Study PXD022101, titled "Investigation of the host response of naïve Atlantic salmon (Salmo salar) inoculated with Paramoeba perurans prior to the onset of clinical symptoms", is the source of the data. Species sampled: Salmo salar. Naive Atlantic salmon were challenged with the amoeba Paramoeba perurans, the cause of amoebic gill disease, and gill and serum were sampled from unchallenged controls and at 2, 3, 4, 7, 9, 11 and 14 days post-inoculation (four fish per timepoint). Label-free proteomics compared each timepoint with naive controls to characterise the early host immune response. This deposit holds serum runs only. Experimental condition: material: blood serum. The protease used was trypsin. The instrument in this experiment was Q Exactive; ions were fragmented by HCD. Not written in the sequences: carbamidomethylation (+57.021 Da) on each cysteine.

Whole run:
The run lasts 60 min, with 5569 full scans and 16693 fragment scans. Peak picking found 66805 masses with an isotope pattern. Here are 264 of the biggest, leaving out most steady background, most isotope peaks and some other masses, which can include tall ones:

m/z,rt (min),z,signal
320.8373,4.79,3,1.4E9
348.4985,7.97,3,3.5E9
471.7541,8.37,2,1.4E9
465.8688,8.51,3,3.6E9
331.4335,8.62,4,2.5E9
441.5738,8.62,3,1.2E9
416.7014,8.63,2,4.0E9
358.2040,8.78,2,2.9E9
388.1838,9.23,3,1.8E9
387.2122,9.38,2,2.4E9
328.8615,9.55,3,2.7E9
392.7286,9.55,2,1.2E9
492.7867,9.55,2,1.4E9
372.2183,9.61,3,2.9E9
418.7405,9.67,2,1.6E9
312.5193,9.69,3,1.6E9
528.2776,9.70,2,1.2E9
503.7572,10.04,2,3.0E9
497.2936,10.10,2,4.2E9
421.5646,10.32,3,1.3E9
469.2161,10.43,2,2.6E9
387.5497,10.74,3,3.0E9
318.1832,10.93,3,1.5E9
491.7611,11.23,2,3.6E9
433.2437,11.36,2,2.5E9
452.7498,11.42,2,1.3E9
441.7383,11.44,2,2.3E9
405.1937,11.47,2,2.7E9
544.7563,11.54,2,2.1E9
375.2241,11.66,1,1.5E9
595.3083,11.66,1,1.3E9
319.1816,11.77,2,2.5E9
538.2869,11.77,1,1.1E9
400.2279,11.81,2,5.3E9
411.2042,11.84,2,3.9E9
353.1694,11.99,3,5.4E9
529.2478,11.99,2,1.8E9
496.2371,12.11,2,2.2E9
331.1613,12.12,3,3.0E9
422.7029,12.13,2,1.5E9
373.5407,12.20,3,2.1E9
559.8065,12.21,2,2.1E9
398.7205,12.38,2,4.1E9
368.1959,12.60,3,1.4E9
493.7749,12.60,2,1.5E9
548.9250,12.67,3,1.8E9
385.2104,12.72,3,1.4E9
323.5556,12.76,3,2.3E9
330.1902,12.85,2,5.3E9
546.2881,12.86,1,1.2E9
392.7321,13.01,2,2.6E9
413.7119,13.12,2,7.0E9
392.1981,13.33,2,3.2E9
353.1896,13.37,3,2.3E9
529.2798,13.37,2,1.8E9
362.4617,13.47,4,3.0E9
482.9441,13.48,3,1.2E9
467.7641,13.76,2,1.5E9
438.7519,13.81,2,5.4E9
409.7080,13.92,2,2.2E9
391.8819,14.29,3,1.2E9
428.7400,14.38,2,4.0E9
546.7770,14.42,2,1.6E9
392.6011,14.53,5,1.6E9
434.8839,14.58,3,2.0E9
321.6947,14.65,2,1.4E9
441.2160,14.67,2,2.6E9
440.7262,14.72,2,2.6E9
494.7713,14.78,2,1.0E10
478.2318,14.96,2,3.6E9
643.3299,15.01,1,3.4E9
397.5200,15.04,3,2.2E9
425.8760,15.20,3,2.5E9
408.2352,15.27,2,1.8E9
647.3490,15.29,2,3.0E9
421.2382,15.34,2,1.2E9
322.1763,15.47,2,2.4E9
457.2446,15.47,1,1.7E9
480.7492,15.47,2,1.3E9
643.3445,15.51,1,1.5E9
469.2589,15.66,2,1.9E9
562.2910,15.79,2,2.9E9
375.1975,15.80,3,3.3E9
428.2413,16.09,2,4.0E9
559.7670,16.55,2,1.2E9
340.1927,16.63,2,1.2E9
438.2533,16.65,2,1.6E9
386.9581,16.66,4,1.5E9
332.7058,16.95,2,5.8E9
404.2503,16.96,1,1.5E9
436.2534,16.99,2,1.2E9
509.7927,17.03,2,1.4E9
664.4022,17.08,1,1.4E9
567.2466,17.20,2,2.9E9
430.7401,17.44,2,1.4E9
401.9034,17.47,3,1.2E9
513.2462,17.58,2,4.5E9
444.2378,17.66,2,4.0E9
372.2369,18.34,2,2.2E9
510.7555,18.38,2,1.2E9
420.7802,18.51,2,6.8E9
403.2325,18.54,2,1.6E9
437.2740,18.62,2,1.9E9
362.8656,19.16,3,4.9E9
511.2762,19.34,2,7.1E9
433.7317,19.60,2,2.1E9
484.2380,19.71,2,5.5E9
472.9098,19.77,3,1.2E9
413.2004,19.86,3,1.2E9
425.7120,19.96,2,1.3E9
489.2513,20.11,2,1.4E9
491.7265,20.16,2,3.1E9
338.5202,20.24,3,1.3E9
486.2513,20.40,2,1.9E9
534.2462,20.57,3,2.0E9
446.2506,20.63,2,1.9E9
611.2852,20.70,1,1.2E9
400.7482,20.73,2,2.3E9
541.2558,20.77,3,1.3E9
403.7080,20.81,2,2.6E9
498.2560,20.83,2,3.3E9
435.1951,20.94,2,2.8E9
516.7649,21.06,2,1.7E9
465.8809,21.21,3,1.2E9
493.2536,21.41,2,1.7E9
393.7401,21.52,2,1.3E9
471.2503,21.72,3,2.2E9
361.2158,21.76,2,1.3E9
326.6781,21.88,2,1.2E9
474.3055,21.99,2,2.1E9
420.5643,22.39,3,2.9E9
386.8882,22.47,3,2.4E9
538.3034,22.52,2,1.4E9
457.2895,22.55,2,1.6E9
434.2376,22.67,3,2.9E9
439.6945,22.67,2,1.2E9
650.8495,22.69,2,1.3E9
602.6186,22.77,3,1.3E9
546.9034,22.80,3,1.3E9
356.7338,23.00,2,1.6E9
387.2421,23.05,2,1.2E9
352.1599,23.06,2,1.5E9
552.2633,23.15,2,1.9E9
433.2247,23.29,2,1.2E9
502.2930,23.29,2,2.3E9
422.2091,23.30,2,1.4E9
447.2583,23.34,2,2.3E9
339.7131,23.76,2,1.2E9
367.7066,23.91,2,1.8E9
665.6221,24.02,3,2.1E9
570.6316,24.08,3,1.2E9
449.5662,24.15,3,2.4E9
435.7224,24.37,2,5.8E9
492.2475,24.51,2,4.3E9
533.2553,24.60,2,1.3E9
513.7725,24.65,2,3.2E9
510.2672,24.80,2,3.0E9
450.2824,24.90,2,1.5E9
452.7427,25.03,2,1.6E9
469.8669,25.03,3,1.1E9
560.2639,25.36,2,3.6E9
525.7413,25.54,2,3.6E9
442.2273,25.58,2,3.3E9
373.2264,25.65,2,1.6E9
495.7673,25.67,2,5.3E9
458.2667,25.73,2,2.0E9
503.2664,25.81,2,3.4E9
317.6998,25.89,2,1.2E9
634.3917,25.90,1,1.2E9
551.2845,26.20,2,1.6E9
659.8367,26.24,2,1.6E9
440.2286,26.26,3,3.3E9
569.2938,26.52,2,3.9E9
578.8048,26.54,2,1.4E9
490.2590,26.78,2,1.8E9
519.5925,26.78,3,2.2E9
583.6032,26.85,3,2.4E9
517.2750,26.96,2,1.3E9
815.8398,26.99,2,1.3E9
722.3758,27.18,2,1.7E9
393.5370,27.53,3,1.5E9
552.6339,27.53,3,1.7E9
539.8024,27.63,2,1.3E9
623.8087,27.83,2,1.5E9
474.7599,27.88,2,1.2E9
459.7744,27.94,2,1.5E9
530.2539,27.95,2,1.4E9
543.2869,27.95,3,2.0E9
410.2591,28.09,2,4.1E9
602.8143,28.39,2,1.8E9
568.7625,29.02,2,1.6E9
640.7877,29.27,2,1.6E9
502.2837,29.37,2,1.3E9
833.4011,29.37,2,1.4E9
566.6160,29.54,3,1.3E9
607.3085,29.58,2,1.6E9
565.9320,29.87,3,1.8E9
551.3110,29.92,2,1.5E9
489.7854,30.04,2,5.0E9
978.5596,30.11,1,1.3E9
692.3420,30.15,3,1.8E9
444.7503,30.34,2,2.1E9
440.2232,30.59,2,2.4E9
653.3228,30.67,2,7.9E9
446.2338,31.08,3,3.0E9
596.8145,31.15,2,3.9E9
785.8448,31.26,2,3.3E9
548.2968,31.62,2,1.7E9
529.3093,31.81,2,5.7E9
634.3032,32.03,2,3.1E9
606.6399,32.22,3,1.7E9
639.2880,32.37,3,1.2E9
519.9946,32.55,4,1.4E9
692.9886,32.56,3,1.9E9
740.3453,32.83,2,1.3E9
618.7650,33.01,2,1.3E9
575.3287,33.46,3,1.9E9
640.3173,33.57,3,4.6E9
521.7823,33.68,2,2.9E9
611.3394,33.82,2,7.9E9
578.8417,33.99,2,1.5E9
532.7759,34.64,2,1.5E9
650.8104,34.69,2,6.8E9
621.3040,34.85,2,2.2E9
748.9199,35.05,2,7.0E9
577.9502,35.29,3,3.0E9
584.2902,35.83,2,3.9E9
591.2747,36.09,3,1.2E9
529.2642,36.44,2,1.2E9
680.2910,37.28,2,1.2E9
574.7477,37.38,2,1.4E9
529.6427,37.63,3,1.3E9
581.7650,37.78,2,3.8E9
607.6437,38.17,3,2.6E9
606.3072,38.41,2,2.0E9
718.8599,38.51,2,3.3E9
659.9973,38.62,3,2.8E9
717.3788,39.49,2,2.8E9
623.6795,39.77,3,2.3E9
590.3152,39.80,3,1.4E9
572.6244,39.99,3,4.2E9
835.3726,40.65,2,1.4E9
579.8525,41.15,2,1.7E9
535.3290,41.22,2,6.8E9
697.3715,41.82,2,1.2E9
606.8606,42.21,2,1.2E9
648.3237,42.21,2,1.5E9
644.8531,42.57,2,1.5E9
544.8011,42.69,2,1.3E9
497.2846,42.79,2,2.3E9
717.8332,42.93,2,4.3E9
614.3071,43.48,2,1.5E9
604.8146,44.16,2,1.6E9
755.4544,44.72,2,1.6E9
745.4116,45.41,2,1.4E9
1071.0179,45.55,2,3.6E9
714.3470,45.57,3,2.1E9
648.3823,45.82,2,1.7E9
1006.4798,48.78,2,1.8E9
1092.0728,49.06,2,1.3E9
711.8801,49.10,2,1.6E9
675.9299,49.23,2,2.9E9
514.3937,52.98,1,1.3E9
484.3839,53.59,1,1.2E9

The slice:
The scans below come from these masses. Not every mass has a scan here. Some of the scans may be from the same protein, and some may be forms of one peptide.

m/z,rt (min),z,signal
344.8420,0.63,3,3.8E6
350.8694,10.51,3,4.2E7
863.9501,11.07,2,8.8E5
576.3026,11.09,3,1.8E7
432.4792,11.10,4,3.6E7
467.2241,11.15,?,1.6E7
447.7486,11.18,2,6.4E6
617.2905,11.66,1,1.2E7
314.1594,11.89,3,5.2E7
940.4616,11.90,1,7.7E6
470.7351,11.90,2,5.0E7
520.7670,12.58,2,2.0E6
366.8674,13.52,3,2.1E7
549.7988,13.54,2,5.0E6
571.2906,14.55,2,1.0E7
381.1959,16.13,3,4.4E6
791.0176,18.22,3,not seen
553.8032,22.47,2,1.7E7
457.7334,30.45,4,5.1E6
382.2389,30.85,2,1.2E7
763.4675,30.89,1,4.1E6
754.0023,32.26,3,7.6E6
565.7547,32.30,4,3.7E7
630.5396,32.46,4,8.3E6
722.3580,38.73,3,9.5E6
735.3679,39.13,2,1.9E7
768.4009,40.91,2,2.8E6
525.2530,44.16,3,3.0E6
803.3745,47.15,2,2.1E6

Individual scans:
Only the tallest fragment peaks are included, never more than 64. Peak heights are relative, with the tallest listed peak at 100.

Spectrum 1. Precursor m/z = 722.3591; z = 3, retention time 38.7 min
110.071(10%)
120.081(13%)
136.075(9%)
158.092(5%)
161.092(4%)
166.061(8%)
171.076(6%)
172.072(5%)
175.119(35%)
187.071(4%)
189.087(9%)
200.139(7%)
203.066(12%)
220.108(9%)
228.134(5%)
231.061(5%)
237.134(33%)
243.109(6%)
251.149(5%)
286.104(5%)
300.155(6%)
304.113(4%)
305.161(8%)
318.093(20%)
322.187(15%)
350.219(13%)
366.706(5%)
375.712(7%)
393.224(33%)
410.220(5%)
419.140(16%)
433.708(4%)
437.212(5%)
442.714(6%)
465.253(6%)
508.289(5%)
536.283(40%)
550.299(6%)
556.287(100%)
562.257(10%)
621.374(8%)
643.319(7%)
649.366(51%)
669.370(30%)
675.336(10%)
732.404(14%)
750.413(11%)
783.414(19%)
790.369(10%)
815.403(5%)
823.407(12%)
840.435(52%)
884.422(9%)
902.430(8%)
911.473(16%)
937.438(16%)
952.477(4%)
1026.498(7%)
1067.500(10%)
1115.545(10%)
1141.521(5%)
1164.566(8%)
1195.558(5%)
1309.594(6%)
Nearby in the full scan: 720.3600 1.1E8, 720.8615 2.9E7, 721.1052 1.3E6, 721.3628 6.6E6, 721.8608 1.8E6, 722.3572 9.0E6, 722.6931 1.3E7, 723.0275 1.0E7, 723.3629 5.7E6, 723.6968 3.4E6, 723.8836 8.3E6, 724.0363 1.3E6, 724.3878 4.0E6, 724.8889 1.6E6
Annotation: [(175.119, "y1 +R"), (562.257, "y5"), (675.336, "y6 +I"), (790.369, "y7 +D"), (937.438, "y8 +F"), (1164.566, "y11 +GGI"), (158.092, "b3²⁺ +RGT"), (643.319, "b7"), (815.403, "b9 +TA"), (902.430, "b10 +S"), (1115.545, "b13 +VGG"), (884.422, "b10-H2O"), (442.714, "b10-H2O²⁺"), (120.081, "Imm-F")]
Rank 1: RGTGGVDTASVGGIFDISNADR
Certainty: near certain, 99%
Next best: nothing close

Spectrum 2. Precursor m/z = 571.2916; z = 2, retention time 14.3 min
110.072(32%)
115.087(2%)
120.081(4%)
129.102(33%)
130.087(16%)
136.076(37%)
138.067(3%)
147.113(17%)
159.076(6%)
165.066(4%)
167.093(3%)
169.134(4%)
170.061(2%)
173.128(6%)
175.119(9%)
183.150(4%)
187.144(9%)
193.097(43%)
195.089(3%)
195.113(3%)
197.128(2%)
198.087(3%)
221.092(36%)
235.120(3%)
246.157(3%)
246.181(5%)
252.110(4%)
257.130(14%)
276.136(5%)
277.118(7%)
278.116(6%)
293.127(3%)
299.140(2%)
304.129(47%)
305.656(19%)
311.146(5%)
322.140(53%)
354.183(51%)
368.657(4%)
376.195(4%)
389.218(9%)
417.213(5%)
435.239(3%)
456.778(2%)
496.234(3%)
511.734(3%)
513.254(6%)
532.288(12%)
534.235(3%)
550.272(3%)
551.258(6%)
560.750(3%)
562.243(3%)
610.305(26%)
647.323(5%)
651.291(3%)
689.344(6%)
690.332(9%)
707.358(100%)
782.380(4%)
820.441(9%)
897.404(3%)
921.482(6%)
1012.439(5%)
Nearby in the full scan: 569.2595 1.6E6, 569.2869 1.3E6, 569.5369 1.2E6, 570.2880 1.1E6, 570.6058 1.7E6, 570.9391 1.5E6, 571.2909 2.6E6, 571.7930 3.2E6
Annotation: [(175.119, "y1 +R"), (376.195, "y3 +NS"), (513.254, "y4 +H"), (610.305, "y5 +P"), (305.656, "y5²⁺"), (707.358, "y6 +P"), (354.183, "y6²⁺"), (820.441, "y7 +L"), (921.482, "y8 +T"), (221.092, "b2 +GY"), (322.140, "b3 +T"), (689.344, "y6-H2O"), (690.332, "y6-NH3"), (304.129, "b3-H2O"), (417.213, "b4-H2O"), (193.097, "a2"), (195.113, "internal-PP"), (235.120, "internal-PH"), (252.110, "internal-HN"), (110.072, "Imm-H"), (136.076, "Imm-Y")]
Rank 1: GYTLPPHNSR
Certainty: near certain, 99%
Next best: nothing close

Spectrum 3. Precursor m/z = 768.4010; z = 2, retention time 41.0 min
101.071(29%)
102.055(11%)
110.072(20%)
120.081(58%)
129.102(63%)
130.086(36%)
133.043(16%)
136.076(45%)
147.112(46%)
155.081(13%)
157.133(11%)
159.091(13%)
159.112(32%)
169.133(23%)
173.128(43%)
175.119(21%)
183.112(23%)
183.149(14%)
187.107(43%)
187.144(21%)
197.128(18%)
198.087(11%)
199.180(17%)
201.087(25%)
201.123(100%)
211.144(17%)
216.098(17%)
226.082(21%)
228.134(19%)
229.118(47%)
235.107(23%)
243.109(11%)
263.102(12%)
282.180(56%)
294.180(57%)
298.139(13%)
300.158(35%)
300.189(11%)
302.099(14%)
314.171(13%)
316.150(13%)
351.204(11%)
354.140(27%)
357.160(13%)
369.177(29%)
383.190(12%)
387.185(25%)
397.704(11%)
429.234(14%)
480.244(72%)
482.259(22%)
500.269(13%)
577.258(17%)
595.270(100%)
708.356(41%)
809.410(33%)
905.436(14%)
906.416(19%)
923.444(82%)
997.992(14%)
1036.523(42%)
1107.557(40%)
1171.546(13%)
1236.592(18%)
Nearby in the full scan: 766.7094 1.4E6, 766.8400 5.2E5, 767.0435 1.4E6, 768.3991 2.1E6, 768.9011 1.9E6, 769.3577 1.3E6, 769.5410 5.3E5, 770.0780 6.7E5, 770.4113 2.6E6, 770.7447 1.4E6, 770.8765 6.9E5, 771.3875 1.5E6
Annotation: [(147.112, "y1 +K"), (294.180, "y2 +F"), (480.244, "y4 +GE"), (595.270, "y5 +D"), (708.356, "y6 +L"), (809.410, "y7 +T"), (923.444, "y8 +N"), (1036.523, "y9 +L"), (1107.557, "y10 +A"), (1236.592, "y11 +E"), (201.123, "b2 +LS"), (300.189, "b3 +V"), (429.234, "b4 +E"), (500.269, "b5 +A"), (129.102, "y1-H2O"), (130.086, "y1-NH3"), (577.258, "y5-H2O"), (905.436, "y8-H2O"), (906.416, "y8-NH3"), (183.112, "b2-H2O"), (282.180, "b3-H2O"), (482.259, "b5-H2O"), (173.128, "a2"), (159.112, "internal-SV-CO"), (187.107, "internal-SV"), (198.087, "internal-NT-H2O"), (201.087, "internal-EA"), (216.098, "internal-NT"), (228.134, "internal-LN"), (229.118, "internal-VE"), (298.139, "internal-SVE-H2O"), (302.099, "internal-DGE"), (314.171, "internal-EAL"), (316.150, "internal-SVE"), (387.185, "internal-SVEA"), (102.055, "Imm-E"), (120.081, "Imm-F")]
Rank 1: LSVEALNTLDGEFK
Certainty: near certain, 99%
Next best: nothing close

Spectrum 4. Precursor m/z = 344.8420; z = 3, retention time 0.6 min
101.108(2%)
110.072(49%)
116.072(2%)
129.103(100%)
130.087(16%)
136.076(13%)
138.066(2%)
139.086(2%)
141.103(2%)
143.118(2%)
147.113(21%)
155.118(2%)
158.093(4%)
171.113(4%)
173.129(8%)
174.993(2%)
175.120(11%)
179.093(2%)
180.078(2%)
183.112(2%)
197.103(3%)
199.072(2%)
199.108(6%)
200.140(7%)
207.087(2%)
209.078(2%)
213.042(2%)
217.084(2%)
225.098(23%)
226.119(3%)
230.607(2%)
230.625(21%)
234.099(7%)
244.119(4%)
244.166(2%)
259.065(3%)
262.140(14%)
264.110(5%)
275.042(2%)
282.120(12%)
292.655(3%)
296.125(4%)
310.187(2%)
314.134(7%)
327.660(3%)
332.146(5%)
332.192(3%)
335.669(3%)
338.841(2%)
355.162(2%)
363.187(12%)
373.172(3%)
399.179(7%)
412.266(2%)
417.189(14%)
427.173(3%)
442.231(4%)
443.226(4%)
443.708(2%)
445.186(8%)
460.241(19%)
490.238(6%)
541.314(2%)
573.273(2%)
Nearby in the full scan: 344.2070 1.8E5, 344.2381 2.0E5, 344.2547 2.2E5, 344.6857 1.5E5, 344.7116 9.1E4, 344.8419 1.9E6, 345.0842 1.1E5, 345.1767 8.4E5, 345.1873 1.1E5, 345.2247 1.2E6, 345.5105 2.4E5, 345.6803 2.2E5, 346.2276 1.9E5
Annotation: [(147.113, "y1 +K"), (262.140, "y2 +D"), (363.187, "y3 +T"), (460.241, "y4 +P"), (230.625, "y4²⁺"), (225.098, "b2 +HS"), (282.120, "b3 +G"), (445.186, "b4 +Y"), (573.273, "b5 +K"), (335.669, "b6²⁺ +P"), (443.708, "b8²⁺ +TD"), (129.103, "y1-H2O"), (130.087, "y1-NH3"), (442.231, "y4-H2O"), (207.087, "b2-H2O"), (264.110, "b3-H2O"), (427.173, "b4-H2O"), (197.103, "a2"), (417.189, "a4"), (338.841, "precursor-H2O³⁺"), (171.113, "internal-PT-CO"), (199.072, "internal-TD-H2O"), (199.108, "internal-PT"), (217.084, "internal-TD"), (296.125, "internal-PTD-H2O"), (314.134, "internal-PTD"), (101.108, "Imm-K"), (110.072, "Imm-H"), (136.076, "Imm-Y")]
Rank 1: HSGYKPTDK
Certainty: near certain, 99%
Next best: nothing close

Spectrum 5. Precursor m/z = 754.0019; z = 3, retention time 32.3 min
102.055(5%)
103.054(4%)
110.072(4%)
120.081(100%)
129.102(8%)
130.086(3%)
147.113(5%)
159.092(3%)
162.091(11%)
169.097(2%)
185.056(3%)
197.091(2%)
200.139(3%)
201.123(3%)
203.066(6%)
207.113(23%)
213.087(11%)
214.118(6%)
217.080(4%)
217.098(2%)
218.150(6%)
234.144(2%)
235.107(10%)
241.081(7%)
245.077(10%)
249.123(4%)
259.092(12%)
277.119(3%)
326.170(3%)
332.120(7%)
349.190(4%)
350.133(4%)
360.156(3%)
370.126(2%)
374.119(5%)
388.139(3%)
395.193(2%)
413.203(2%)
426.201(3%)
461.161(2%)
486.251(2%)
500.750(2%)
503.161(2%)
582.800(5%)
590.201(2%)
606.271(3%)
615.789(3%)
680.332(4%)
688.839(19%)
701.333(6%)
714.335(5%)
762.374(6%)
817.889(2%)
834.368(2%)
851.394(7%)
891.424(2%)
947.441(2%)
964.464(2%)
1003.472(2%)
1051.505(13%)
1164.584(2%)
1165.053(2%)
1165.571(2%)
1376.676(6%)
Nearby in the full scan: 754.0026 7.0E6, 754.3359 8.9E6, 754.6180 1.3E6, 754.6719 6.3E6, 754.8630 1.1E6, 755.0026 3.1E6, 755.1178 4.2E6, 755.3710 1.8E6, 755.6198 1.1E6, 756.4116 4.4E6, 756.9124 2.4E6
Annotation: [(147.113, "y1 +K"), (218.150, "y2 +A"), (349.190, "y3 +M"), (486.251, "y4 +H"), (714.335, "y6 +NN"), (851.394, "y7 +H"), (426.201, "y7²⁺"), (1051.505, "y9 +SL"), (1164.584, "y10 +L"), (582.800, "y10²⁺"), (1376.676, "y12 +PD"), (688.839, "y12²⁺"), (762.374, "y13²⁺ +F"), (891.424, "y15²⁺ +EE"), (235.107, "b2 +FS"), (350.133, "b3 +D"), (129.102, "y1-H2O"), (130.086, "y1-NH3"), (200.139, "y2-H2O"), (201.123, "y2-NH3"), (834.368, "y7-NH3"), (947.441, "y8-NH3"), (680.332, "y12-NH3²⁺"), (817.889, "y14-H2O²⁺"), (217.098, "b2-H2O"), (332.120, "b3-H2O"), (461.161, "b4-H2O"), (207.113, "a2"), (185.056, "internal-SD-H2O"), (203.066, "internal-SD"), (213.087, "internal-PD"), (217.080, "internal-DE-CO"), (241.081, "internal-EE-H2O"), (245.077, "internal-DE"), (249.123, "internal-EF-CO"), (259.092, "internal-EE"), (277.119, "internal-EF"), (326.170, "internal-PDL"), (360.156, "internal-FPD"), (374.119, "internal-DEE"), (413.203, "internal-PDLS"), (503.161, "internal-DEEE"), (102.055, "Imm-E"), (110.072, "Imm-H"), (120.081, "Imm-F")]
Rank 1: FSDEEEFPDLSLHNNHMAK
Certainty: near certain, 99%
Next best: nothing close

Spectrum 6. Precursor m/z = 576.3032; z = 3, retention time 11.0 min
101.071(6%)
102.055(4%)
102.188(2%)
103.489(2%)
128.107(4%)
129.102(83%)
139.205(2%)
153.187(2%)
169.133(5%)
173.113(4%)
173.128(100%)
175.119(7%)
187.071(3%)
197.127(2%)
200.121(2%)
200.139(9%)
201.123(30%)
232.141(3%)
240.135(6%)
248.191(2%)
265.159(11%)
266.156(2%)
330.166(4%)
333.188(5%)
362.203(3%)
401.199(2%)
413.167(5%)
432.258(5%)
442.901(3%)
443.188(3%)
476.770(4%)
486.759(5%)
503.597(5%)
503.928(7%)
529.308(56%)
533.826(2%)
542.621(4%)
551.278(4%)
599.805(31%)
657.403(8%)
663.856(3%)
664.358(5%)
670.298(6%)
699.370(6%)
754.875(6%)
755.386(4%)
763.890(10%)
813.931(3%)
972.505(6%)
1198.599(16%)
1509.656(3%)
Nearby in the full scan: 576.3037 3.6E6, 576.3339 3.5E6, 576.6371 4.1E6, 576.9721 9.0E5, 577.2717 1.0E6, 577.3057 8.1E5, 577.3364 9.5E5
Annotation: [(175.119, "y1 +R"), (232.141, "y2 +G"), (333.188, "y3 +T"), (432.258, "y4 +V"), (265.159, "y5²⁺ +P"), (657.403, "y6 +K"), (972.505, "y9 +GEE"), (486.759, "y9²⁺"), (551.278, "y10²⁺ +E"), (663.856, "y12²⁺ +KP"), (699.370, "y13²⁺ +A"), (763.890, "y14²⁺ +E"), (542.621, "y15³⁺ +V"), (201.123, "b2 +TV"), (330.166, "b3 +E"), (401.199, "b4 +A"), (529.308, "b5 +K"), (755.386, "b7 +PE"), (1198.599, "b11"), (599.805, "b11²⁺"), (754.875, "y14-H2O²⁺"), (173.128, "a2"), (169.133, "internal-PV-CO"), (187.071, "internal-EG"), (197.127, "internal-PV"), (200.139, "internal-AK"), (413.167, "internal-PEGE"), (102.055, "Imm-E")]
Rank 1: TVEAKPEGEEKPVTGR
Certainty: near certain, 99%
Next best: nothing close

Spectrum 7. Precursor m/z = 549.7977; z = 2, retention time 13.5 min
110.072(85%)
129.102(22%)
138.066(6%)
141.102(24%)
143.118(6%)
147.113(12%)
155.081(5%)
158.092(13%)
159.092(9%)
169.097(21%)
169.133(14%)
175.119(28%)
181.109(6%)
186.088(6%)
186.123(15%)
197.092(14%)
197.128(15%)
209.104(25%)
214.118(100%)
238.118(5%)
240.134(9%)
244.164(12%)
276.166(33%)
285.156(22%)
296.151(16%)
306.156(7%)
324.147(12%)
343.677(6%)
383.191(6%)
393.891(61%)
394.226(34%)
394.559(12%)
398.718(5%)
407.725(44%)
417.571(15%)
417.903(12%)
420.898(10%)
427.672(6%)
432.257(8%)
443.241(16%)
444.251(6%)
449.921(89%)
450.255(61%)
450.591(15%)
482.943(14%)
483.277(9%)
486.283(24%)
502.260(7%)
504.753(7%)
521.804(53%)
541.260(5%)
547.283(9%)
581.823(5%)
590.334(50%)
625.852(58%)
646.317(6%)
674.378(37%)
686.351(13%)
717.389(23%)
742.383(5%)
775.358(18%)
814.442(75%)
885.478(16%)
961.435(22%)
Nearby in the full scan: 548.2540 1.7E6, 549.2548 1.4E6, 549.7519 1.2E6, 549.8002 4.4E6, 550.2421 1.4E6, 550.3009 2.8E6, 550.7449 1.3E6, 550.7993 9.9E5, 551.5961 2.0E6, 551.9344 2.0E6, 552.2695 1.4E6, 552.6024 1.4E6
Annotation: [(147.113, "y1 +K"), (432.257, "y3 +RE"), (547.283, "y4 +D"), (717.389, "y6 +GL"), (814.442, "y7 +P"), (407.725, "y7²⁺"), (885.478, "y8 +A"), (443.241, "y8²⁺"), (214.118, "b2 +VN"), (285.156, "b3 +A"), (129.102, "y1-H2O"), (398.718, "y7-H2O²⁺"), (197.092, "b2-NH3"), (186.123, "a2"), (383.191, "internal-PGLD")]
Rank 1: VNAPGLDREK
Certainty: near certain, 99%
Next best: nothing close

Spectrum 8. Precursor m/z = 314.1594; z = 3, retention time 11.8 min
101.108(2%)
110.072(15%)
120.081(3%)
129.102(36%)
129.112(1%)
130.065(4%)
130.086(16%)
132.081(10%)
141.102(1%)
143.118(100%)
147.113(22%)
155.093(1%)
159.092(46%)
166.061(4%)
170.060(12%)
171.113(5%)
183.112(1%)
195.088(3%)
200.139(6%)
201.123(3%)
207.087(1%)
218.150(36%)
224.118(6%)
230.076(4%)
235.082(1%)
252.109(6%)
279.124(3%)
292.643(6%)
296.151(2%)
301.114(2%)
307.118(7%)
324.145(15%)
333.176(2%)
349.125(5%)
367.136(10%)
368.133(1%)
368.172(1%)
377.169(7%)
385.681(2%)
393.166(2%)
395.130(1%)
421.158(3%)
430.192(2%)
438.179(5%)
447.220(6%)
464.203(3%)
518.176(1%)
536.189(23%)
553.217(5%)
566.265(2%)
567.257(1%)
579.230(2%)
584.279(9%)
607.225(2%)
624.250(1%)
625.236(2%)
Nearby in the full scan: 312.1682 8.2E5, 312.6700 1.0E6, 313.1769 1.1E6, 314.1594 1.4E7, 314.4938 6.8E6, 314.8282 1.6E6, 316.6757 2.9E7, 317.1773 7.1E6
Annotation: [(147.113, "y1 +K"), (218.150, "y2 +A"), (333.176, "y3 +D"), (447.220, "y4 +N"), (584.279, "y5 +H"), (292.643, "y5²⁺"), (385.681, "y6²⁺ +W"), (171.113, "b2 +GI"), (129.102, "y1-H2O"), (130.086, "y1-NH3"), (200.139, "y2-H2O"), (201.123, "y2-NH3"), (430.192, "y4-NH3"), (566.265, "y5-H2O"), (567.257, "y5-NH3"), (377.169, "y6-NH3²⁺"), (143.118, "a2"), (230.076, "internal-ND"), (252.109, "internal-HN"), (296.151, "internal-WH-CO"), (301.114, "internal-NDA"), (324.145, "internal-WH"), (367.136, "internal-HND"), (553.217, "internal-WHND"), (101.108, "Imm-K"), (110.072, "Imm-H"), (159.092, "Imm-W")]
Rank 1: GIWHNDAK
Certainty: near certain, 99%
Next best: nothing close

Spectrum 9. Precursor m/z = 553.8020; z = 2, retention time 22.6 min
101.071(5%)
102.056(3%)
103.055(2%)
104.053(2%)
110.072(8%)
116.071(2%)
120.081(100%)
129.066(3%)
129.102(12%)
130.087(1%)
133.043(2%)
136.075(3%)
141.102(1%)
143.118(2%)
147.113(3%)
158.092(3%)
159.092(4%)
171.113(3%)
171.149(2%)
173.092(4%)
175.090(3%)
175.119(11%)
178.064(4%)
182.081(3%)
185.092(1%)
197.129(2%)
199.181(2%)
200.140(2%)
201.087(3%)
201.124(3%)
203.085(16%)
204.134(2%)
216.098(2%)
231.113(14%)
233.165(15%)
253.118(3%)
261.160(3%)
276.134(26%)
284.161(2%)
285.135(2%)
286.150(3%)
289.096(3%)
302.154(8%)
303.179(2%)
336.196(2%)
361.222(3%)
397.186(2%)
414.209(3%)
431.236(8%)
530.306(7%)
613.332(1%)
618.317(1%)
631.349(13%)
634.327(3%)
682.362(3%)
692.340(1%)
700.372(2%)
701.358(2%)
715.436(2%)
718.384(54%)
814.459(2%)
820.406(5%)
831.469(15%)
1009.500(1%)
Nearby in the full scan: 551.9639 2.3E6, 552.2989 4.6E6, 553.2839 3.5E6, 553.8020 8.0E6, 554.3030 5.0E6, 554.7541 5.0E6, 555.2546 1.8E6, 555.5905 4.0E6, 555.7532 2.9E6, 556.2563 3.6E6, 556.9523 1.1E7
Annotation: [(175.119, "y1 +R"), (303.179, "y2 +Q"), (431.236, "y3 +Q"), (530.306, "y4 +V"), (631.349, "y5 +T"), (718.384, "y6 +S"), (831.469, "y7 +I"), (129.066, "b2 +GA"), (276.134, "b3 +F"), (158.092, "y1-NH3"), (286.150, "y2-NH3"), (414.209, "y3-NH3"), (700.372, "y6-H2O"), (701.358, "y6-NH3"), (101.071, "a2"), (201.124, "internal-IS"), (233.165, "internal-FI-CO"), (261.160, "internal-FI"), (120.081, "Imm-F")]
Rank 1: GAFISTVQQR
Certainty: near certain, 99%
Next best: nothing close

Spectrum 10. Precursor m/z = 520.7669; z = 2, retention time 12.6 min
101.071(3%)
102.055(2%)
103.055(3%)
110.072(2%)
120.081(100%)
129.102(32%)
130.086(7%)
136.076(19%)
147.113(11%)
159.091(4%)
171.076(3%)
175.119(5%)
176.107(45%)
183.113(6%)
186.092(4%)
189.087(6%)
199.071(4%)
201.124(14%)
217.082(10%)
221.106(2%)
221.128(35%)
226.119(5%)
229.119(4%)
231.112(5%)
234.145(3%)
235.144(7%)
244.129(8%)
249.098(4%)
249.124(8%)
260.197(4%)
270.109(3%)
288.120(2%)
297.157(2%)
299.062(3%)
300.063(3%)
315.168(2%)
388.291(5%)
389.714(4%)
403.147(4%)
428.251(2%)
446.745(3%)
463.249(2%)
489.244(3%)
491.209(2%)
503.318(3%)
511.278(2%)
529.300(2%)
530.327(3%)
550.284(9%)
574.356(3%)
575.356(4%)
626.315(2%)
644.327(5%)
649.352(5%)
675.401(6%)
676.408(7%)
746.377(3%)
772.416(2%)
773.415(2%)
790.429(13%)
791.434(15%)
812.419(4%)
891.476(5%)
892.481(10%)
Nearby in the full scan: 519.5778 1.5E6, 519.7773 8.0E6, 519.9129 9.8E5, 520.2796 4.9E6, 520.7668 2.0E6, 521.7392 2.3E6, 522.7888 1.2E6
Annotation: [(147.113, "y1 +K"), (234.145, "y2 +S"), (463.249, "y4 +TQ"), (550.284, "y5 +S"), (649.352, "y6 +V"), (812.419, "y7 +Y"), (229.119, "b2 +EV"), (129.102, "y1-H2O"), (130.086, "y1-NH3"), (102.055, "a1"), (201.124, "a2"), (101.071, "Imm-Q"), (136.076, "Imm-Y")]
Rank 1: EVYVSTQSK
Certainty: near certain, 99%
Next best: nothing close
Further peaks fit a co-eluting peptide: FTDTADKIK, 2+, precursor 519.78. Ions: b2 249.124, y2 260.197, y3 388.291, y4 503.318, y5 574.356, y6 675.401, y7 790.429, y8 891.476

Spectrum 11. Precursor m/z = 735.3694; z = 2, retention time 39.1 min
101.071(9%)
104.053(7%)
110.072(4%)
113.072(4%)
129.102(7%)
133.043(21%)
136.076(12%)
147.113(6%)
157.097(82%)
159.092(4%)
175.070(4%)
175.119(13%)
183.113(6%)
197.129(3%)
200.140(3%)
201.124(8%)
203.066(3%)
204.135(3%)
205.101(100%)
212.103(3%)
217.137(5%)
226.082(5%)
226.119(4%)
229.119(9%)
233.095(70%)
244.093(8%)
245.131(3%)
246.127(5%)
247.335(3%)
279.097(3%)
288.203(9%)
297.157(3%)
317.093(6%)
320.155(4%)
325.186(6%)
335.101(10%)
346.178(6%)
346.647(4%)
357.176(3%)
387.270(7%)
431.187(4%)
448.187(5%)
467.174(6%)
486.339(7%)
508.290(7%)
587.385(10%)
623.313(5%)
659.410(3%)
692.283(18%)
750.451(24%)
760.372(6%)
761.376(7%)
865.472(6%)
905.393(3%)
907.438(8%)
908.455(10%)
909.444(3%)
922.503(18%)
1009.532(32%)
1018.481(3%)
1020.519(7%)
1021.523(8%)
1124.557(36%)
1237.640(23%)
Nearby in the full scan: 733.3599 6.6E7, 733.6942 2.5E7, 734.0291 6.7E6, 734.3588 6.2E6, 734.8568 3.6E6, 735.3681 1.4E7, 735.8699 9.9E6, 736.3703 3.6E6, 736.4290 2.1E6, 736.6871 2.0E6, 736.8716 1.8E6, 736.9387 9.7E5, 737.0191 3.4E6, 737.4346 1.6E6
Annotation: [(175.119, "y1 +R"), (288.203, "y2 +L"), (387.270, "y3 +V"), (486.339, "y4 +V"), (587.385, "y5 +T"), (750.451, "y6 +Y"), (865.472, "y7 +D"), (922.503, "y8 +G"), (1009.532, "y9 +S"), (1124.557, "y10 +D"), (1237.640, "y11 +L"), (233.095, "b2 +TM"), (346.178, "b3 +L"), (205.101, "a2"), (175.070, "internal-DS-CO"), (183.113, "internal-TV-H2O"), (201.124, "internal-TV"), (203.066, "internal-DS"), (217.137, "internal-ML-CO"), (229.119, "internal-LD"), (245.131, "internal-ML"), (279.097, "internal-DY"), (104.053, "Imm-M"), (136.076, "Imm-Y")]
Rank 1: TMLDSGDYTVVLR
Certainty: near certain, 99%
Next best: nothing close

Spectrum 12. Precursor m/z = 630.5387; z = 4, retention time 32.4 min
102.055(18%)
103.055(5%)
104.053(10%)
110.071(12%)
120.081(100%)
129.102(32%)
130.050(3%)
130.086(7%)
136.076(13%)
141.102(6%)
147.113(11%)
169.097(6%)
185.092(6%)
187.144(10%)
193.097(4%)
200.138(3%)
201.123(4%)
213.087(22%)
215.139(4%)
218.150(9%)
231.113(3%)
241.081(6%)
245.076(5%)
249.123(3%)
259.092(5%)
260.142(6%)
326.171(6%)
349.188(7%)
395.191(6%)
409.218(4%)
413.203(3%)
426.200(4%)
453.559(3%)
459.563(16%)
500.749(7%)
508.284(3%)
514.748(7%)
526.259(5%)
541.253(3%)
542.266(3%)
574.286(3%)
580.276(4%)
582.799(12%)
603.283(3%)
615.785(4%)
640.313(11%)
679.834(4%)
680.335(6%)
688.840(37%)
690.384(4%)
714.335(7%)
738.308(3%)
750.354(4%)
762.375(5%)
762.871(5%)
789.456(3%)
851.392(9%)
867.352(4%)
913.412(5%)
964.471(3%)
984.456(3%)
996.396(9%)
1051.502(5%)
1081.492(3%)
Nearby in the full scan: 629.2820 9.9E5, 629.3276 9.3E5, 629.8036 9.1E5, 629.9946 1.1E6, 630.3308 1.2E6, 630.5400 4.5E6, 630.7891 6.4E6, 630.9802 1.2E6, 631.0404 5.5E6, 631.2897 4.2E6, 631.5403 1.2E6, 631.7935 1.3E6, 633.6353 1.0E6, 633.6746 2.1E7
Relative to scan 5, this peptide measures about 259.14 Da heavier. Shared peaks include that scan's y3, y6, y7, y7²⁺, y9, y10²⁺, y12²⁺ and y13²⁺.
Annotation: [(147.113, "y1 +K"), (218.150, "y2 +A"), (349.188, "y3 +M"), (714.335, "y6 +NNH"), (851.392, "y7 +H"), (426.200, "y7²⁺"), (964.471, "y8 +L"), (1051.502, "y9 +S"), (526.259, "y9²⁺"), (582.799, "y10²⁺ +L"), (640.313, "y11²⁺ +D"), (688.840, "y12²⁺ +P"), (459.563, "y12³⁺"), (762.375, "y13²⁺ +F"), (260.142, "b2 +MK"), (738.308, "b6"), (867.352, "b7 +E"), (996.396, "b8 +E"), (129.102, "y1-H2O"), (130.086, "y1-NH3"), (200.138, "y2-H2O"), (201.123, "y2-NH3"), (574.286, "y10-NH3²⁺"), (679.834, "y12-H2O²⁺"), (185.092, "internal-PD-CO"), (213.087, "internal-PD"), (241.081, "internal-EE-H2O"), (245.076, "internal-DE"), (259.092, "internal-EE"), (326.171, "internal-PDL"), (413.203, "internal-PDLS"), (102.055, "Imm-E"), (104.053, "Imm-M"), (110.071, "Imm-H"), (120.081, "Imm-F"), (680.335, "y12-H2O²⁺+i"), (762.871, "y13²⁺+i")]
Rank 1: MKFSDEEEFPDLSLHNNHMAK
Certainty: near certain, 99%
Next best: nothing close

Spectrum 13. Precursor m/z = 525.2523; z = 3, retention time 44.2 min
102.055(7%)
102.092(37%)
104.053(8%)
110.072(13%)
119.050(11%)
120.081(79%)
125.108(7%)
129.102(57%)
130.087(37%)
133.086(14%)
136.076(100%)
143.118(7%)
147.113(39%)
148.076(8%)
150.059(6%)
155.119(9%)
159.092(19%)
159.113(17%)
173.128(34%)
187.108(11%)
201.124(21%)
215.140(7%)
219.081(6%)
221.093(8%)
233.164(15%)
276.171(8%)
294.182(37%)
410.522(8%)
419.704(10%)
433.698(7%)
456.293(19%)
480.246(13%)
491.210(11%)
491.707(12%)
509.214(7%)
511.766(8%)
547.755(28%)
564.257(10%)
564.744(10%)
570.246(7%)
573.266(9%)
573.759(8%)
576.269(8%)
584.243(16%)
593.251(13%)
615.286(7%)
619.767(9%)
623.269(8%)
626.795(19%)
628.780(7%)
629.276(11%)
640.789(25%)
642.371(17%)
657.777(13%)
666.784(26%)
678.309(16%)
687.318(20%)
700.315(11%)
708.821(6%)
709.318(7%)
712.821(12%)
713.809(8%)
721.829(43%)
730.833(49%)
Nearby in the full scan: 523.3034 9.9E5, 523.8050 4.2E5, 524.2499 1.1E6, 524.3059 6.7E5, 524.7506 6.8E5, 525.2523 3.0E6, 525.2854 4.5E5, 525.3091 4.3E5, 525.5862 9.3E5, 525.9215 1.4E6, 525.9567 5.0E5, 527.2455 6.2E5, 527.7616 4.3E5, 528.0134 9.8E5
Annotation: [(147.113, "y1 +K"), (294.182, "y2 +F"), (480.246, "y4 +GE"), (573.266, "y10²⁺"), (687.318, "y12²⁺ +VE"), (730.833, "y13²⁺ +S"), (201.124, "b2 +LS"), (129.102, "y1-H2O"), (130.087, "y1-NH3"), (276.171, "y2-H2O"), (564.257, "y10-H2O²⁺"), (564.744, "y10-NH3²⁺"), (628.780, "y11-H2O²⁺"), (629.276, "y11-NH3²⁺"), (678.309, "y12-H2O²⁺"), (721.829, "y13-H2O²⁺"), (173.128, "a2"), (102.055, "Imm-E"), (120.081, "Imm-F")]
Rank 1: LSVEALNTLDGEFK + a calcium ion in place of two protons (+37.947 Da) (site open)
Certainty: toss-up, 40%
Next best: nothing close

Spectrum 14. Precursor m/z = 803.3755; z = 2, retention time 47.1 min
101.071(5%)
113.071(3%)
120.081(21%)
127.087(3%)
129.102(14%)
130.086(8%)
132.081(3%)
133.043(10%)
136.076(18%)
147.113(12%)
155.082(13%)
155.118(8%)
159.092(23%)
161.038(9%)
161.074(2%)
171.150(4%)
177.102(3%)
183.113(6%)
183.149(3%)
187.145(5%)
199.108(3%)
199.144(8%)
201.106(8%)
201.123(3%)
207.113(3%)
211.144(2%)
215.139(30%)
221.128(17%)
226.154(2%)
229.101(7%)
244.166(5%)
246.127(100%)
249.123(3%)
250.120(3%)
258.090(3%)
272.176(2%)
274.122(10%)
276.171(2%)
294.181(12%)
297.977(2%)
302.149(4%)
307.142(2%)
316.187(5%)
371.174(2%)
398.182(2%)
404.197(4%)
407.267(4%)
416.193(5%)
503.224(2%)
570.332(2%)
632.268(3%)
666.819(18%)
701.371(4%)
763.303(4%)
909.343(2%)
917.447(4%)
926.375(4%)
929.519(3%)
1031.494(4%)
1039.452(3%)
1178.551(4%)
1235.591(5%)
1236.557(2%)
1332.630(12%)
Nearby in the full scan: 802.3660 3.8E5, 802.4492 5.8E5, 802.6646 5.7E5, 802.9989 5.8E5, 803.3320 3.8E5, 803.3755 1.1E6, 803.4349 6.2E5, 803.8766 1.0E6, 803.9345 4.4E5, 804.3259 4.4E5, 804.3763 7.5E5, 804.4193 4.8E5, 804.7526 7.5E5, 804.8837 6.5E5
Annotation: [(147.113, "y1 +K"), (294.181, "y2 +F"), (407.267, "y3 +I"), (570.332, "y4 +Y"), (701.371, "y5 +M"), (917.447, "y7 +SE"), (1031.494, "y8 +N"), (1178.551, "y9 +F"), (1235.591, "y10 +G"), (1332.630, "y11 +P"), (666.819, "y11²⁺"), (274.122, "b2 +CI"), (371.174, "b3 +P"), (129.102, "y1-H2O"), (130.086, "y1-NH3"), (276.171, "y2-H2O"), (133.043, "a1"), (246.127, "a2"), (127.087, "internal-PG-CO"), (155.082, "internal-PG"), (183.149, "internal-IP-CO"), (211.144, "internal-IP"), (302.149, "internal-PGF"), (416.193, "internal-PGFN"), (503.224, "internal-PGFNS"), (632.268, "internal-PGFNSE"), (120.081, "Imm-F"), (136.076, "Imm-Y")]
Rank 1: CIPGFNSEMYIFK
Certainty: near certain, 99%
Next best: nothing close

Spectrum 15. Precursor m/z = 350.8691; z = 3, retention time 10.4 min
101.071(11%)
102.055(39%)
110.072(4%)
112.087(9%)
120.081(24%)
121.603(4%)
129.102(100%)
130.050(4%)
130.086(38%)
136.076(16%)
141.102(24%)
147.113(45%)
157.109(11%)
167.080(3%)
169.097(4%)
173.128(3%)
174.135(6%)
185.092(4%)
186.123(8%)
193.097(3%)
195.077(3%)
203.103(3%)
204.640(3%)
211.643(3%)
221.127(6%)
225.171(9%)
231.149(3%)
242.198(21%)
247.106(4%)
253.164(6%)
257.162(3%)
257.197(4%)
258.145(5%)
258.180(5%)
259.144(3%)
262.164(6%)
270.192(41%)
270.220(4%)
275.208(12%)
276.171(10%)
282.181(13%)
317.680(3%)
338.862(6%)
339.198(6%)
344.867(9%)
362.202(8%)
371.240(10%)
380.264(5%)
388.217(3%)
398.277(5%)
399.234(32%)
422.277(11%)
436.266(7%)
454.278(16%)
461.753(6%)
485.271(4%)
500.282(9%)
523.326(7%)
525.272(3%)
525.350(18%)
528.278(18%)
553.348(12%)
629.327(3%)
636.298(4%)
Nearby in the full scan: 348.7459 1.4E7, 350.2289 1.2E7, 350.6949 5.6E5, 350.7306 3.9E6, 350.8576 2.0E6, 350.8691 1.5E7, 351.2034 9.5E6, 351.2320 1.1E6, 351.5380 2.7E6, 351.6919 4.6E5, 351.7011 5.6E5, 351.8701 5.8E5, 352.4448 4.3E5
Annotation: [(147.113, "y1 +K"), (275.208, "y2 +K"), (422.277, "y3 +F"), (211.643, "y3²⁺"), (523.326, "y4 +T"), (262.164, "y4²⁺"), (270.192, "b2 +RI"), (399.234, "b3 +E"), (528.278, "b4 +E"), (629.327, "b5 +T"), (129.102, "y1-H2O"), (130.086, "y1-NH3"), (257.197, "y2-H2O"), (258.180, "y2-NH3"), (317.680, "y5-H2O²⁺"), (253.164, "b2-NH3"), (242.198, "a2"), (371.240, "a3"), (500.282, "a4"), (344.867, "precursor-H2O³⁺"), (276.171, "internal-FK"), (102.055, "Imm-E"), (112.087, "Imm-R-NH3"), (120.081, "Imm-F")]
Rank 1: RIEETFKK
Certainty: near certain, 99%
Next best: nothing close

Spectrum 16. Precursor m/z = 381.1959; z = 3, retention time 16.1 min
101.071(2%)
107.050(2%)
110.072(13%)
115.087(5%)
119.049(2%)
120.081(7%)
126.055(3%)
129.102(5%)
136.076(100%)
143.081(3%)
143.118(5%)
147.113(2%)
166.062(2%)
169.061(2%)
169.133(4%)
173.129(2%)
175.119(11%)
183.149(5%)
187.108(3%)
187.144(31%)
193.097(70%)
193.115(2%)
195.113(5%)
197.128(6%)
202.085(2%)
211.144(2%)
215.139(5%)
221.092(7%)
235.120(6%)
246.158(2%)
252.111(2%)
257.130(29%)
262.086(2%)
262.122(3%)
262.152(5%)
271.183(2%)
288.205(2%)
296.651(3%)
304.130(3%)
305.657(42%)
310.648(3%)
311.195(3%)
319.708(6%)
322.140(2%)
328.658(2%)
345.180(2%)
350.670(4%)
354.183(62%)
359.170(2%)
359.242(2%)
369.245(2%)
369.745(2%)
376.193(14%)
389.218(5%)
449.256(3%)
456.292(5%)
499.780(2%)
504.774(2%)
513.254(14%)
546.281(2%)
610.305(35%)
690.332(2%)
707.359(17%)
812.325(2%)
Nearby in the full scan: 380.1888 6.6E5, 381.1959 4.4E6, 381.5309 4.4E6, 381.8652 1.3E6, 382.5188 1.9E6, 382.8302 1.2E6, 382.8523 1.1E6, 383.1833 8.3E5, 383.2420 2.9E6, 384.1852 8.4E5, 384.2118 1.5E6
The same neutral mass as scan 2, in a different charge state, but 2 min later. The peaks in common include scan 2's b3, y1, y3, y4, y5, y5²⁺, y6 and y6²⁺.
Annotation: [(175.119, "y1 +R"), (262.152, "y2 +S"), (376.193, "y3 +N"), (513.254, "y4 +H"), (257.130, "y4²⁺"), (610.305, "y5 +P"), (305.657, "y5²⁺"), (707.359, "y6 +P"), (354.183, "y6²⁺"), (221.092, "b2 +GY"), (322.140, "b3 +T"), (359.170, "y3-NH3"), (296.651, "y5-H2O²⁺"), (690.332, "y6-NH3"), (345.180, "y6-H2O²⁺"), (304.130, "b3-H2O"), (193.097, "a2"), (183.149, "internal-LP-CO"), (187.144, "internal-TL-CO"), (195.113, "internal-PP"), (197.128, "internal-TL-H2O"), (211.144, "internal-LP"), (215.139, "internal-TL"), (235.120, "internal-PH"), (252.111, "internal-HN"), (110.072, "Imm-H"), (136.076, "Imm-Y")]
Rank 1: GYTLPPHNSR
Certainty: near certain, 99%
Next best: nothing close

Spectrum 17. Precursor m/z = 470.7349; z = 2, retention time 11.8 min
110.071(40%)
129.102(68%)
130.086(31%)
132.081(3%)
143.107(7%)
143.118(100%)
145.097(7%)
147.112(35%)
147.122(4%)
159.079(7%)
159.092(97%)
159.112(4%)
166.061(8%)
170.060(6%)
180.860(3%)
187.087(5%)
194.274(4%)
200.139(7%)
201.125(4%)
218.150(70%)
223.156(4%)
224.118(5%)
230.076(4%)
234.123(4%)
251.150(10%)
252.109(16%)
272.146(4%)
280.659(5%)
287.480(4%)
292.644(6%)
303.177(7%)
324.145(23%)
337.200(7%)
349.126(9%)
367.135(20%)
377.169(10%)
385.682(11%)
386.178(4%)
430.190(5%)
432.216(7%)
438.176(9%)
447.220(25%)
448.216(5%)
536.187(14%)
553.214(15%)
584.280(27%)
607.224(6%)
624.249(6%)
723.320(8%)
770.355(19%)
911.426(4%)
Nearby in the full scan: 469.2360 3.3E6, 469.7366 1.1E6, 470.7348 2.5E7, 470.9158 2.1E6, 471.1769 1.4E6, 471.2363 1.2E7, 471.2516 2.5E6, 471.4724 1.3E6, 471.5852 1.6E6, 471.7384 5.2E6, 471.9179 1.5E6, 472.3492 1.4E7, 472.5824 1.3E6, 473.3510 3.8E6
Same neutral mass as scan 8, in a different charge state and at about the same time. Recurring here: scan 8's y1, y2, y4, y5, y5²⁺ and y6²⁺.
Annotation: [(147.112, "y1 +K"), (218.150, "y2 +A"), (447.220, "y4 +ND"), (584.280, "y5 +H"), (292.644, "y5²⁺"), (770.355, "y6 +W"), (385.682, "y6²⁺"), (723.320, "b6"), (129.102, "y1-H2O"), (130.086, "y1-NH3"), (200.139, "y2-H2O"), (201.125, "y2-NH3"), (430.190, "y4-NH3"), (377.169, "y6-NH3²⁺"), (143.118, "a2"), (230.076, "internal-ND"), (252.109, "internal-HN"), (324.145, "internal-WH"), (367.135, "internal-HND"), (438.176, "internal-HNDA"), (553.214, "internal-WHND"), (110.071, "Imm-H"), (159.092, "Imm-W")]
Rank 1: GIWHNDAK
Certainty: near certain, 99%
Next best: nothing close

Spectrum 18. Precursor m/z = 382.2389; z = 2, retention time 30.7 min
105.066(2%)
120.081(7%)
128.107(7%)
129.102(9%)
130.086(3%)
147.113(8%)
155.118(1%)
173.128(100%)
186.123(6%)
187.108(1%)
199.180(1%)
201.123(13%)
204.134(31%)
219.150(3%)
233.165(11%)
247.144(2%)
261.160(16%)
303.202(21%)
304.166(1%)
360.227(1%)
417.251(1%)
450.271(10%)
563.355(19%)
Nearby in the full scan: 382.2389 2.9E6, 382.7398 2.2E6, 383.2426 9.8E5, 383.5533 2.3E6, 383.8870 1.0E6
Annotation: [(147.113, "y1 +K"), (204.134, "y2 +G"), (303.202, "y3 +V"), (450.271, "y4 +F"), (563.355, "y5 +L"), (201.123, "b2 +SI"), (129.102, "y1-H2O"), (130.086, "y1-NH3"), (186.123, "y2-H2O"), (187.108, "y2-NH3"), (173.128, "a2"), (219.150, "internal-FV-CO"), (233.165, "internal-LF-CO"), (247.144, "internal-FV"), (261.160, "internal-LF"), (304.166, "internal-FVG"), (360.227, "internal-LFV"), (417.251, "internal-LFVG"), (120.081, "Imm-F")]
Rank 1: SILFVGK
Certainty: very likely, 90%
Next best: TVLFVGK (long shot, 5%)

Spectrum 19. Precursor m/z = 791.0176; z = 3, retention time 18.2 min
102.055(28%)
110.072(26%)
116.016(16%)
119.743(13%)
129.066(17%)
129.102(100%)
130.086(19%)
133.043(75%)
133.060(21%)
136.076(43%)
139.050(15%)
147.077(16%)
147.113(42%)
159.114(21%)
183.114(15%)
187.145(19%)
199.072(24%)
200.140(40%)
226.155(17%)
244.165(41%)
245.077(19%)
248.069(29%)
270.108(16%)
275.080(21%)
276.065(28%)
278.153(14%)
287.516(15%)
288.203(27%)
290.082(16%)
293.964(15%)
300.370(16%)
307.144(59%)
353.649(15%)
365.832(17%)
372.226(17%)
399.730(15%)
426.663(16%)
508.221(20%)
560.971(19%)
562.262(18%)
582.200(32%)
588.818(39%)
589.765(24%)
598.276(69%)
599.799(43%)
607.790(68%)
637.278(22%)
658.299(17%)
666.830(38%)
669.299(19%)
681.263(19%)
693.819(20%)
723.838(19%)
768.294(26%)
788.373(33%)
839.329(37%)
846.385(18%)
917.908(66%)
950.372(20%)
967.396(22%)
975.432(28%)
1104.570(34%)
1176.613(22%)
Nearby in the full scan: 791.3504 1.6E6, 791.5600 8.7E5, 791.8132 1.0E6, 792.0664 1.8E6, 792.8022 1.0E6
Annotation: [(147.113, "y1 +K"), (307.144, "y2 +C"), (582.200, "y4 +CD"), (681.263, "y5 +V"), (768.294, "y6 +S"), (839.329, "y7 +A"), (967.396, "y8 +Q"), (975.432, "b18²⁺"), (129.102, "y1-H2O"), (130.086, "y1-NH3"), (950.372, "y8-NH3"), (637.278, "b12-H2O²⁺"), (693.819, "b13-H2O²⁺"), (159.114, "a2"), (110.072, "Imm-H"), (133.043, "Imm-C(cam)")]
Rank 1: VSDNQGLHHDSTIQASVCDCK
Certainty: very likely, 90%
Next best: nothing close

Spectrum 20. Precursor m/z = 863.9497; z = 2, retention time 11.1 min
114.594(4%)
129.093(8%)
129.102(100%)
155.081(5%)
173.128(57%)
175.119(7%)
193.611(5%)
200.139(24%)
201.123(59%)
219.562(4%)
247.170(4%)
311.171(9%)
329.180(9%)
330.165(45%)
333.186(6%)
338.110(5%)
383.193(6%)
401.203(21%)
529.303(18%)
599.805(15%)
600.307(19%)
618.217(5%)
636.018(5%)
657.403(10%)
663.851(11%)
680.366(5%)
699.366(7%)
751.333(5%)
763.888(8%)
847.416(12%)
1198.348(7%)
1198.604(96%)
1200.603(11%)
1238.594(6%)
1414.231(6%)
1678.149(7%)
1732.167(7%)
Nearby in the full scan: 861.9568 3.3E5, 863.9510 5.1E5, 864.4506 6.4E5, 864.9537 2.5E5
The same neutral mass as scan 6, in a different charge state and at about the same time. Recurring here: scan 6's b11, b11²⁺, y1, y3, y6, y12²⁺, y13²⁺ and y14²⁺.
Annotation: [(175.119, "y1 +R"), (333.186, "y3 +TG"), (657.403, "y6 +KPV"), (663.851, "y12²⁺"), (699.366, "y13²⁺ +A"), (763.888, "y14²⁺ +E"), (201.123, "b2 +TV"), (330.165, "b3 +E"), (401.203, "b4 +A"), (529.303, "b5 +K"), (1198.604, "b11"), (599.805, "b11²⁺"), (383.193, "b4-H2O"), (173.128, "a2"), (200.139, "internal-AK"), (311.171, "internal-EAK-H2O"), (329.180, "internal-EAK"), (600.307, "b11²⁺+i")]
Rank 1: TVEAKPEGEEKPVTGR
Certainty: near certain, 99%
Next best: nothing close

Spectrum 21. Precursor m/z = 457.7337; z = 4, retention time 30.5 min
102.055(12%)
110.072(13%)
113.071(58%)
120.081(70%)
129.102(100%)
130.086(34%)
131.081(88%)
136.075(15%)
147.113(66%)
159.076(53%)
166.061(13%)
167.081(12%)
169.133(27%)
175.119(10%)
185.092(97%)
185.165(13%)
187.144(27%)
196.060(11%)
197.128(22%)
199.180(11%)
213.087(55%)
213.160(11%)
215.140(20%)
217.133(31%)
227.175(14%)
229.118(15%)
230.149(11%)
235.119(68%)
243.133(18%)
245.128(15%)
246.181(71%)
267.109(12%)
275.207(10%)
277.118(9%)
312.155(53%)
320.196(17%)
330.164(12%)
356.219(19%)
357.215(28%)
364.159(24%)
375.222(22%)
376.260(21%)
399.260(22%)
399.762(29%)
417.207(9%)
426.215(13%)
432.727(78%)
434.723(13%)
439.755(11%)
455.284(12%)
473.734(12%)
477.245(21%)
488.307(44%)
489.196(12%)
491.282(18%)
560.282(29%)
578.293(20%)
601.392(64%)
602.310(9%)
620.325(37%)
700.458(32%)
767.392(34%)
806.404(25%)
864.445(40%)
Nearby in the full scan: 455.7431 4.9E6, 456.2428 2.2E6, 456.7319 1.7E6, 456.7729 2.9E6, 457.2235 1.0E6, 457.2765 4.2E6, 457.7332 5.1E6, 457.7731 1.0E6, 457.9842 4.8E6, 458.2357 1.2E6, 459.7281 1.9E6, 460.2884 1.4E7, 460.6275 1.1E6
Annotation: [(147.113, "y1 +K"), (275.207, "y2 +K"), (491.282, "y4 +DT"), (620.325, "y5 +E"), (767.392, "y6 +F"), (864.445, "y7 +P"), (432.727, "y7²⁺"), (159.076, "b2 +GT"), (129.102, "y1-H2O"), (130.086, "y1-NH3"), (602.310, "y5-H2O"), (473.734, "b9-H2O²⁺"), (131.081, "a2"), (312.155, "internal-TLD-H2O"), (330.164, "internal-TLD"), (364.159, "internal-PHE"), (477.245, "internal-PHEI"), (489.196, "internal-DPFE"), (578.293, "internal-PHEIT"), (102.055, "Imm-E"), (110.072, "Imm-H"), (120.081, "Imm-F")]
Rank 1: GTPHEITLDPFEDTKK
Certainty: near certain, 99%
Next best: nothing close

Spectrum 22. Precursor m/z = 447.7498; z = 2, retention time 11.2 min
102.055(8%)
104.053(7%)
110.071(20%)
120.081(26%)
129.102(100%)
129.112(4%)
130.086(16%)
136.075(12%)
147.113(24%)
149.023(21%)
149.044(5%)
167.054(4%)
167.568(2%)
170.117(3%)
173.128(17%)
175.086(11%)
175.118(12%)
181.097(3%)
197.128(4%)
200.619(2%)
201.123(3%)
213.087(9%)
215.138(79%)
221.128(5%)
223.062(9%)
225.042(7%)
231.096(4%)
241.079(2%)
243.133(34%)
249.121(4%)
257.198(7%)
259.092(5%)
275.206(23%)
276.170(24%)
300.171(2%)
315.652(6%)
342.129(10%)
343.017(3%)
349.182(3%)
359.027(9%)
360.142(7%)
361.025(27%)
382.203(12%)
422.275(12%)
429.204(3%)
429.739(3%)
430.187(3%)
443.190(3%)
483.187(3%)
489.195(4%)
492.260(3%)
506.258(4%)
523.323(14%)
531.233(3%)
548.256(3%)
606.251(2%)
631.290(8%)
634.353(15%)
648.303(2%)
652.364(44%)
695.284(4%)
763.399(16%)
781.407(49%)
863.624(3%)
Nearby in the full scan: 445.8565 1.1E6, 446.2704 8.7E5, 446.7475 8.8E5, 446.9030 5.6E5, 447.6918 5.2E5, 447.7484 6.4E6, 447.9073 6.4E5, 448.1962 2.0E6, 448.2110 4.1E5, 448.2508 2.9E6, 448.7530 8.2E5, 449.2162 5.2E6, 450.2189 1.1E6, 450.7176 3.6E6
Compared with scan 15, this peptide measures about 156.10 Da lighter. The peaks in common include scan 15's y1, y2, y3 and y4. Shifted by that mass: that scan's b3 to 243.133 (b2 here).
Annotation: [(147.113, "y1 +K"), (275.206, "y2 +K"), (422.275, "y3 +F"), (523.323, "y4 +T"), (652.364, "y5 +E"), (781.407, "y6 +E"), (243.133, "b2 +IE"), (129.102, "y1-H2O"), (130.086, "y1-NH3"), (257.198, "y2-H2O"), (634.353, "y5-H2O"), (763.399, "y6-H2O"), (382.203, "y6-H2O²⁺"), (215.138, "a2"), (213.087, "internal-ET-H2O"), (221.128, "internal-TF-CO"), (231.096, "internal-ET"), (241.079, "internal-EE-H2O"), (249.121, "internal-TF"), (259.092, "internal-EE"), (276.170, "internal-FK"), (342.129, "internal-EET-H2O"), (360.142, "internal-EET"), (506.258, "internal-ETFK"), (102.055, "Imm-E"), (120.081, "Imm-F")]
Rank 1: IEETFKK
Certainty: near certain, 99%
Next best: nothing close

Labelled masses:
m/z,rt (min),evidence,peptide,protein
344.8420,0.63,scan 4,HSGYKPTDK,ckm2
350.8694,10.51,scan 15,RIEETFKK,ckm2
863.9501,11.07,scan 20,TVEAKPEGEEKPVTGR,selenop
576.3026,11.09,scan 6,TVEAKPEGEEKPVTGR,selenop
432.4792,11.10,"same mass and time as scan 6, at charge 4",TVEAKPEGEEKPVTGR,selenop
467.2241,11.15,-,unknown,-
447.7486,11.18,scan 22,IEETFKK,ckm2
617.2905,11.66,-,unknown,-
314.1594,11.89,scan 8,GIWHNDAK,ckm2
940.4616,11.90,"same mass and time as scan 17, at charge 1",GIWHNDAK,ckm2
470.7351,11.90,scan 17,GIWHNDAK,ckm2
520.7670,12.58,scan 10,EVYVSTQSK,Cadherin-1 (A0A1S3PUT7)
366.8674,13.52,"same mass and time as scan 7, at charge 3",VNAPGLDREK,Cadherin-1 (A0A1S3PUT7)
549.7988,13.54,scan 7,VNAPGLDREK,Cadherin-1 (A0A1S3PUT7)
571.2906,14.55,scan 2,GYTLPPHNSR,ckm2
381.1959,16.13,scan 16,GYTLPPHNSR,ckm2
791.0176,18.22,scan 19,VSDNQGLHHDSTIQASVCDCK,Cadherin-1 (A0A1S3PUT7)
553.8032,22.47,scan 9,GAFISTVQQR,MDHC
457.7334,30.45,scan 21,GTPHEITLDPFEDTKK,ebi3
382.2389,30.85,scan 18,SILFVGK,Cholesteryl ester transfer protein (A0A1S3KM58)
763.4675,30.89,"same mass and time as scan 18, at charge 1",SILFVGK,Cholesteryl ester transfer protein (A0A1S3KM58)
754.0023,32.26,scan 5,FSDEEEFPDLSLHNNHMAK,a variant or close relative of ckm2
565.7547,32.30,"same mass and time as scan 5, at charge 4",FSDEEEFPDLSLHNNHMAK,a variant or close relative of ckm2
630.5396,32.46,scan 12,MKFSDEEEFPDLSLHNNHMAK,a variant or close relative of ckm2
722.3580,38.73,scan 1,RGTGGVDTASVGGIFDISNADR,a variant or close relative of ckm2
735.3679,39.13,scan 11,TMLDSGDYTVVLR,Cadherin-1 (A0A1S3PUT7)
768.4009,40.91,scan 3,LSVEALNTLDGEFK,ckm2
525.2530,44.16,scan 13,"LSVEALNTLDGEFK, carrying a calcium ion in place of two protons (+37.947 Da) at an undetermined site (only a guess)","ckm2, if the peptide is right"
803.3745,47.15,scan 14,CIPGFNSEMYIFK,a variant or close relative of Cadherin-1 (A0A1S3PUT7)

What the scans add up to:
- Scans 1, 2, 3, 4, 5, 8, 12, 15, 16, 17 and 22: 9 peptides of creatine kinase (ckm2, B5DGP0) or of its close relatives. Scan 13 may belong here too.
- Scans 7, 10, 11, 14 and 19: 5 peptides of Cadherin-1 (LOC106587268, A0A1S3PUT7) or of its close relatives.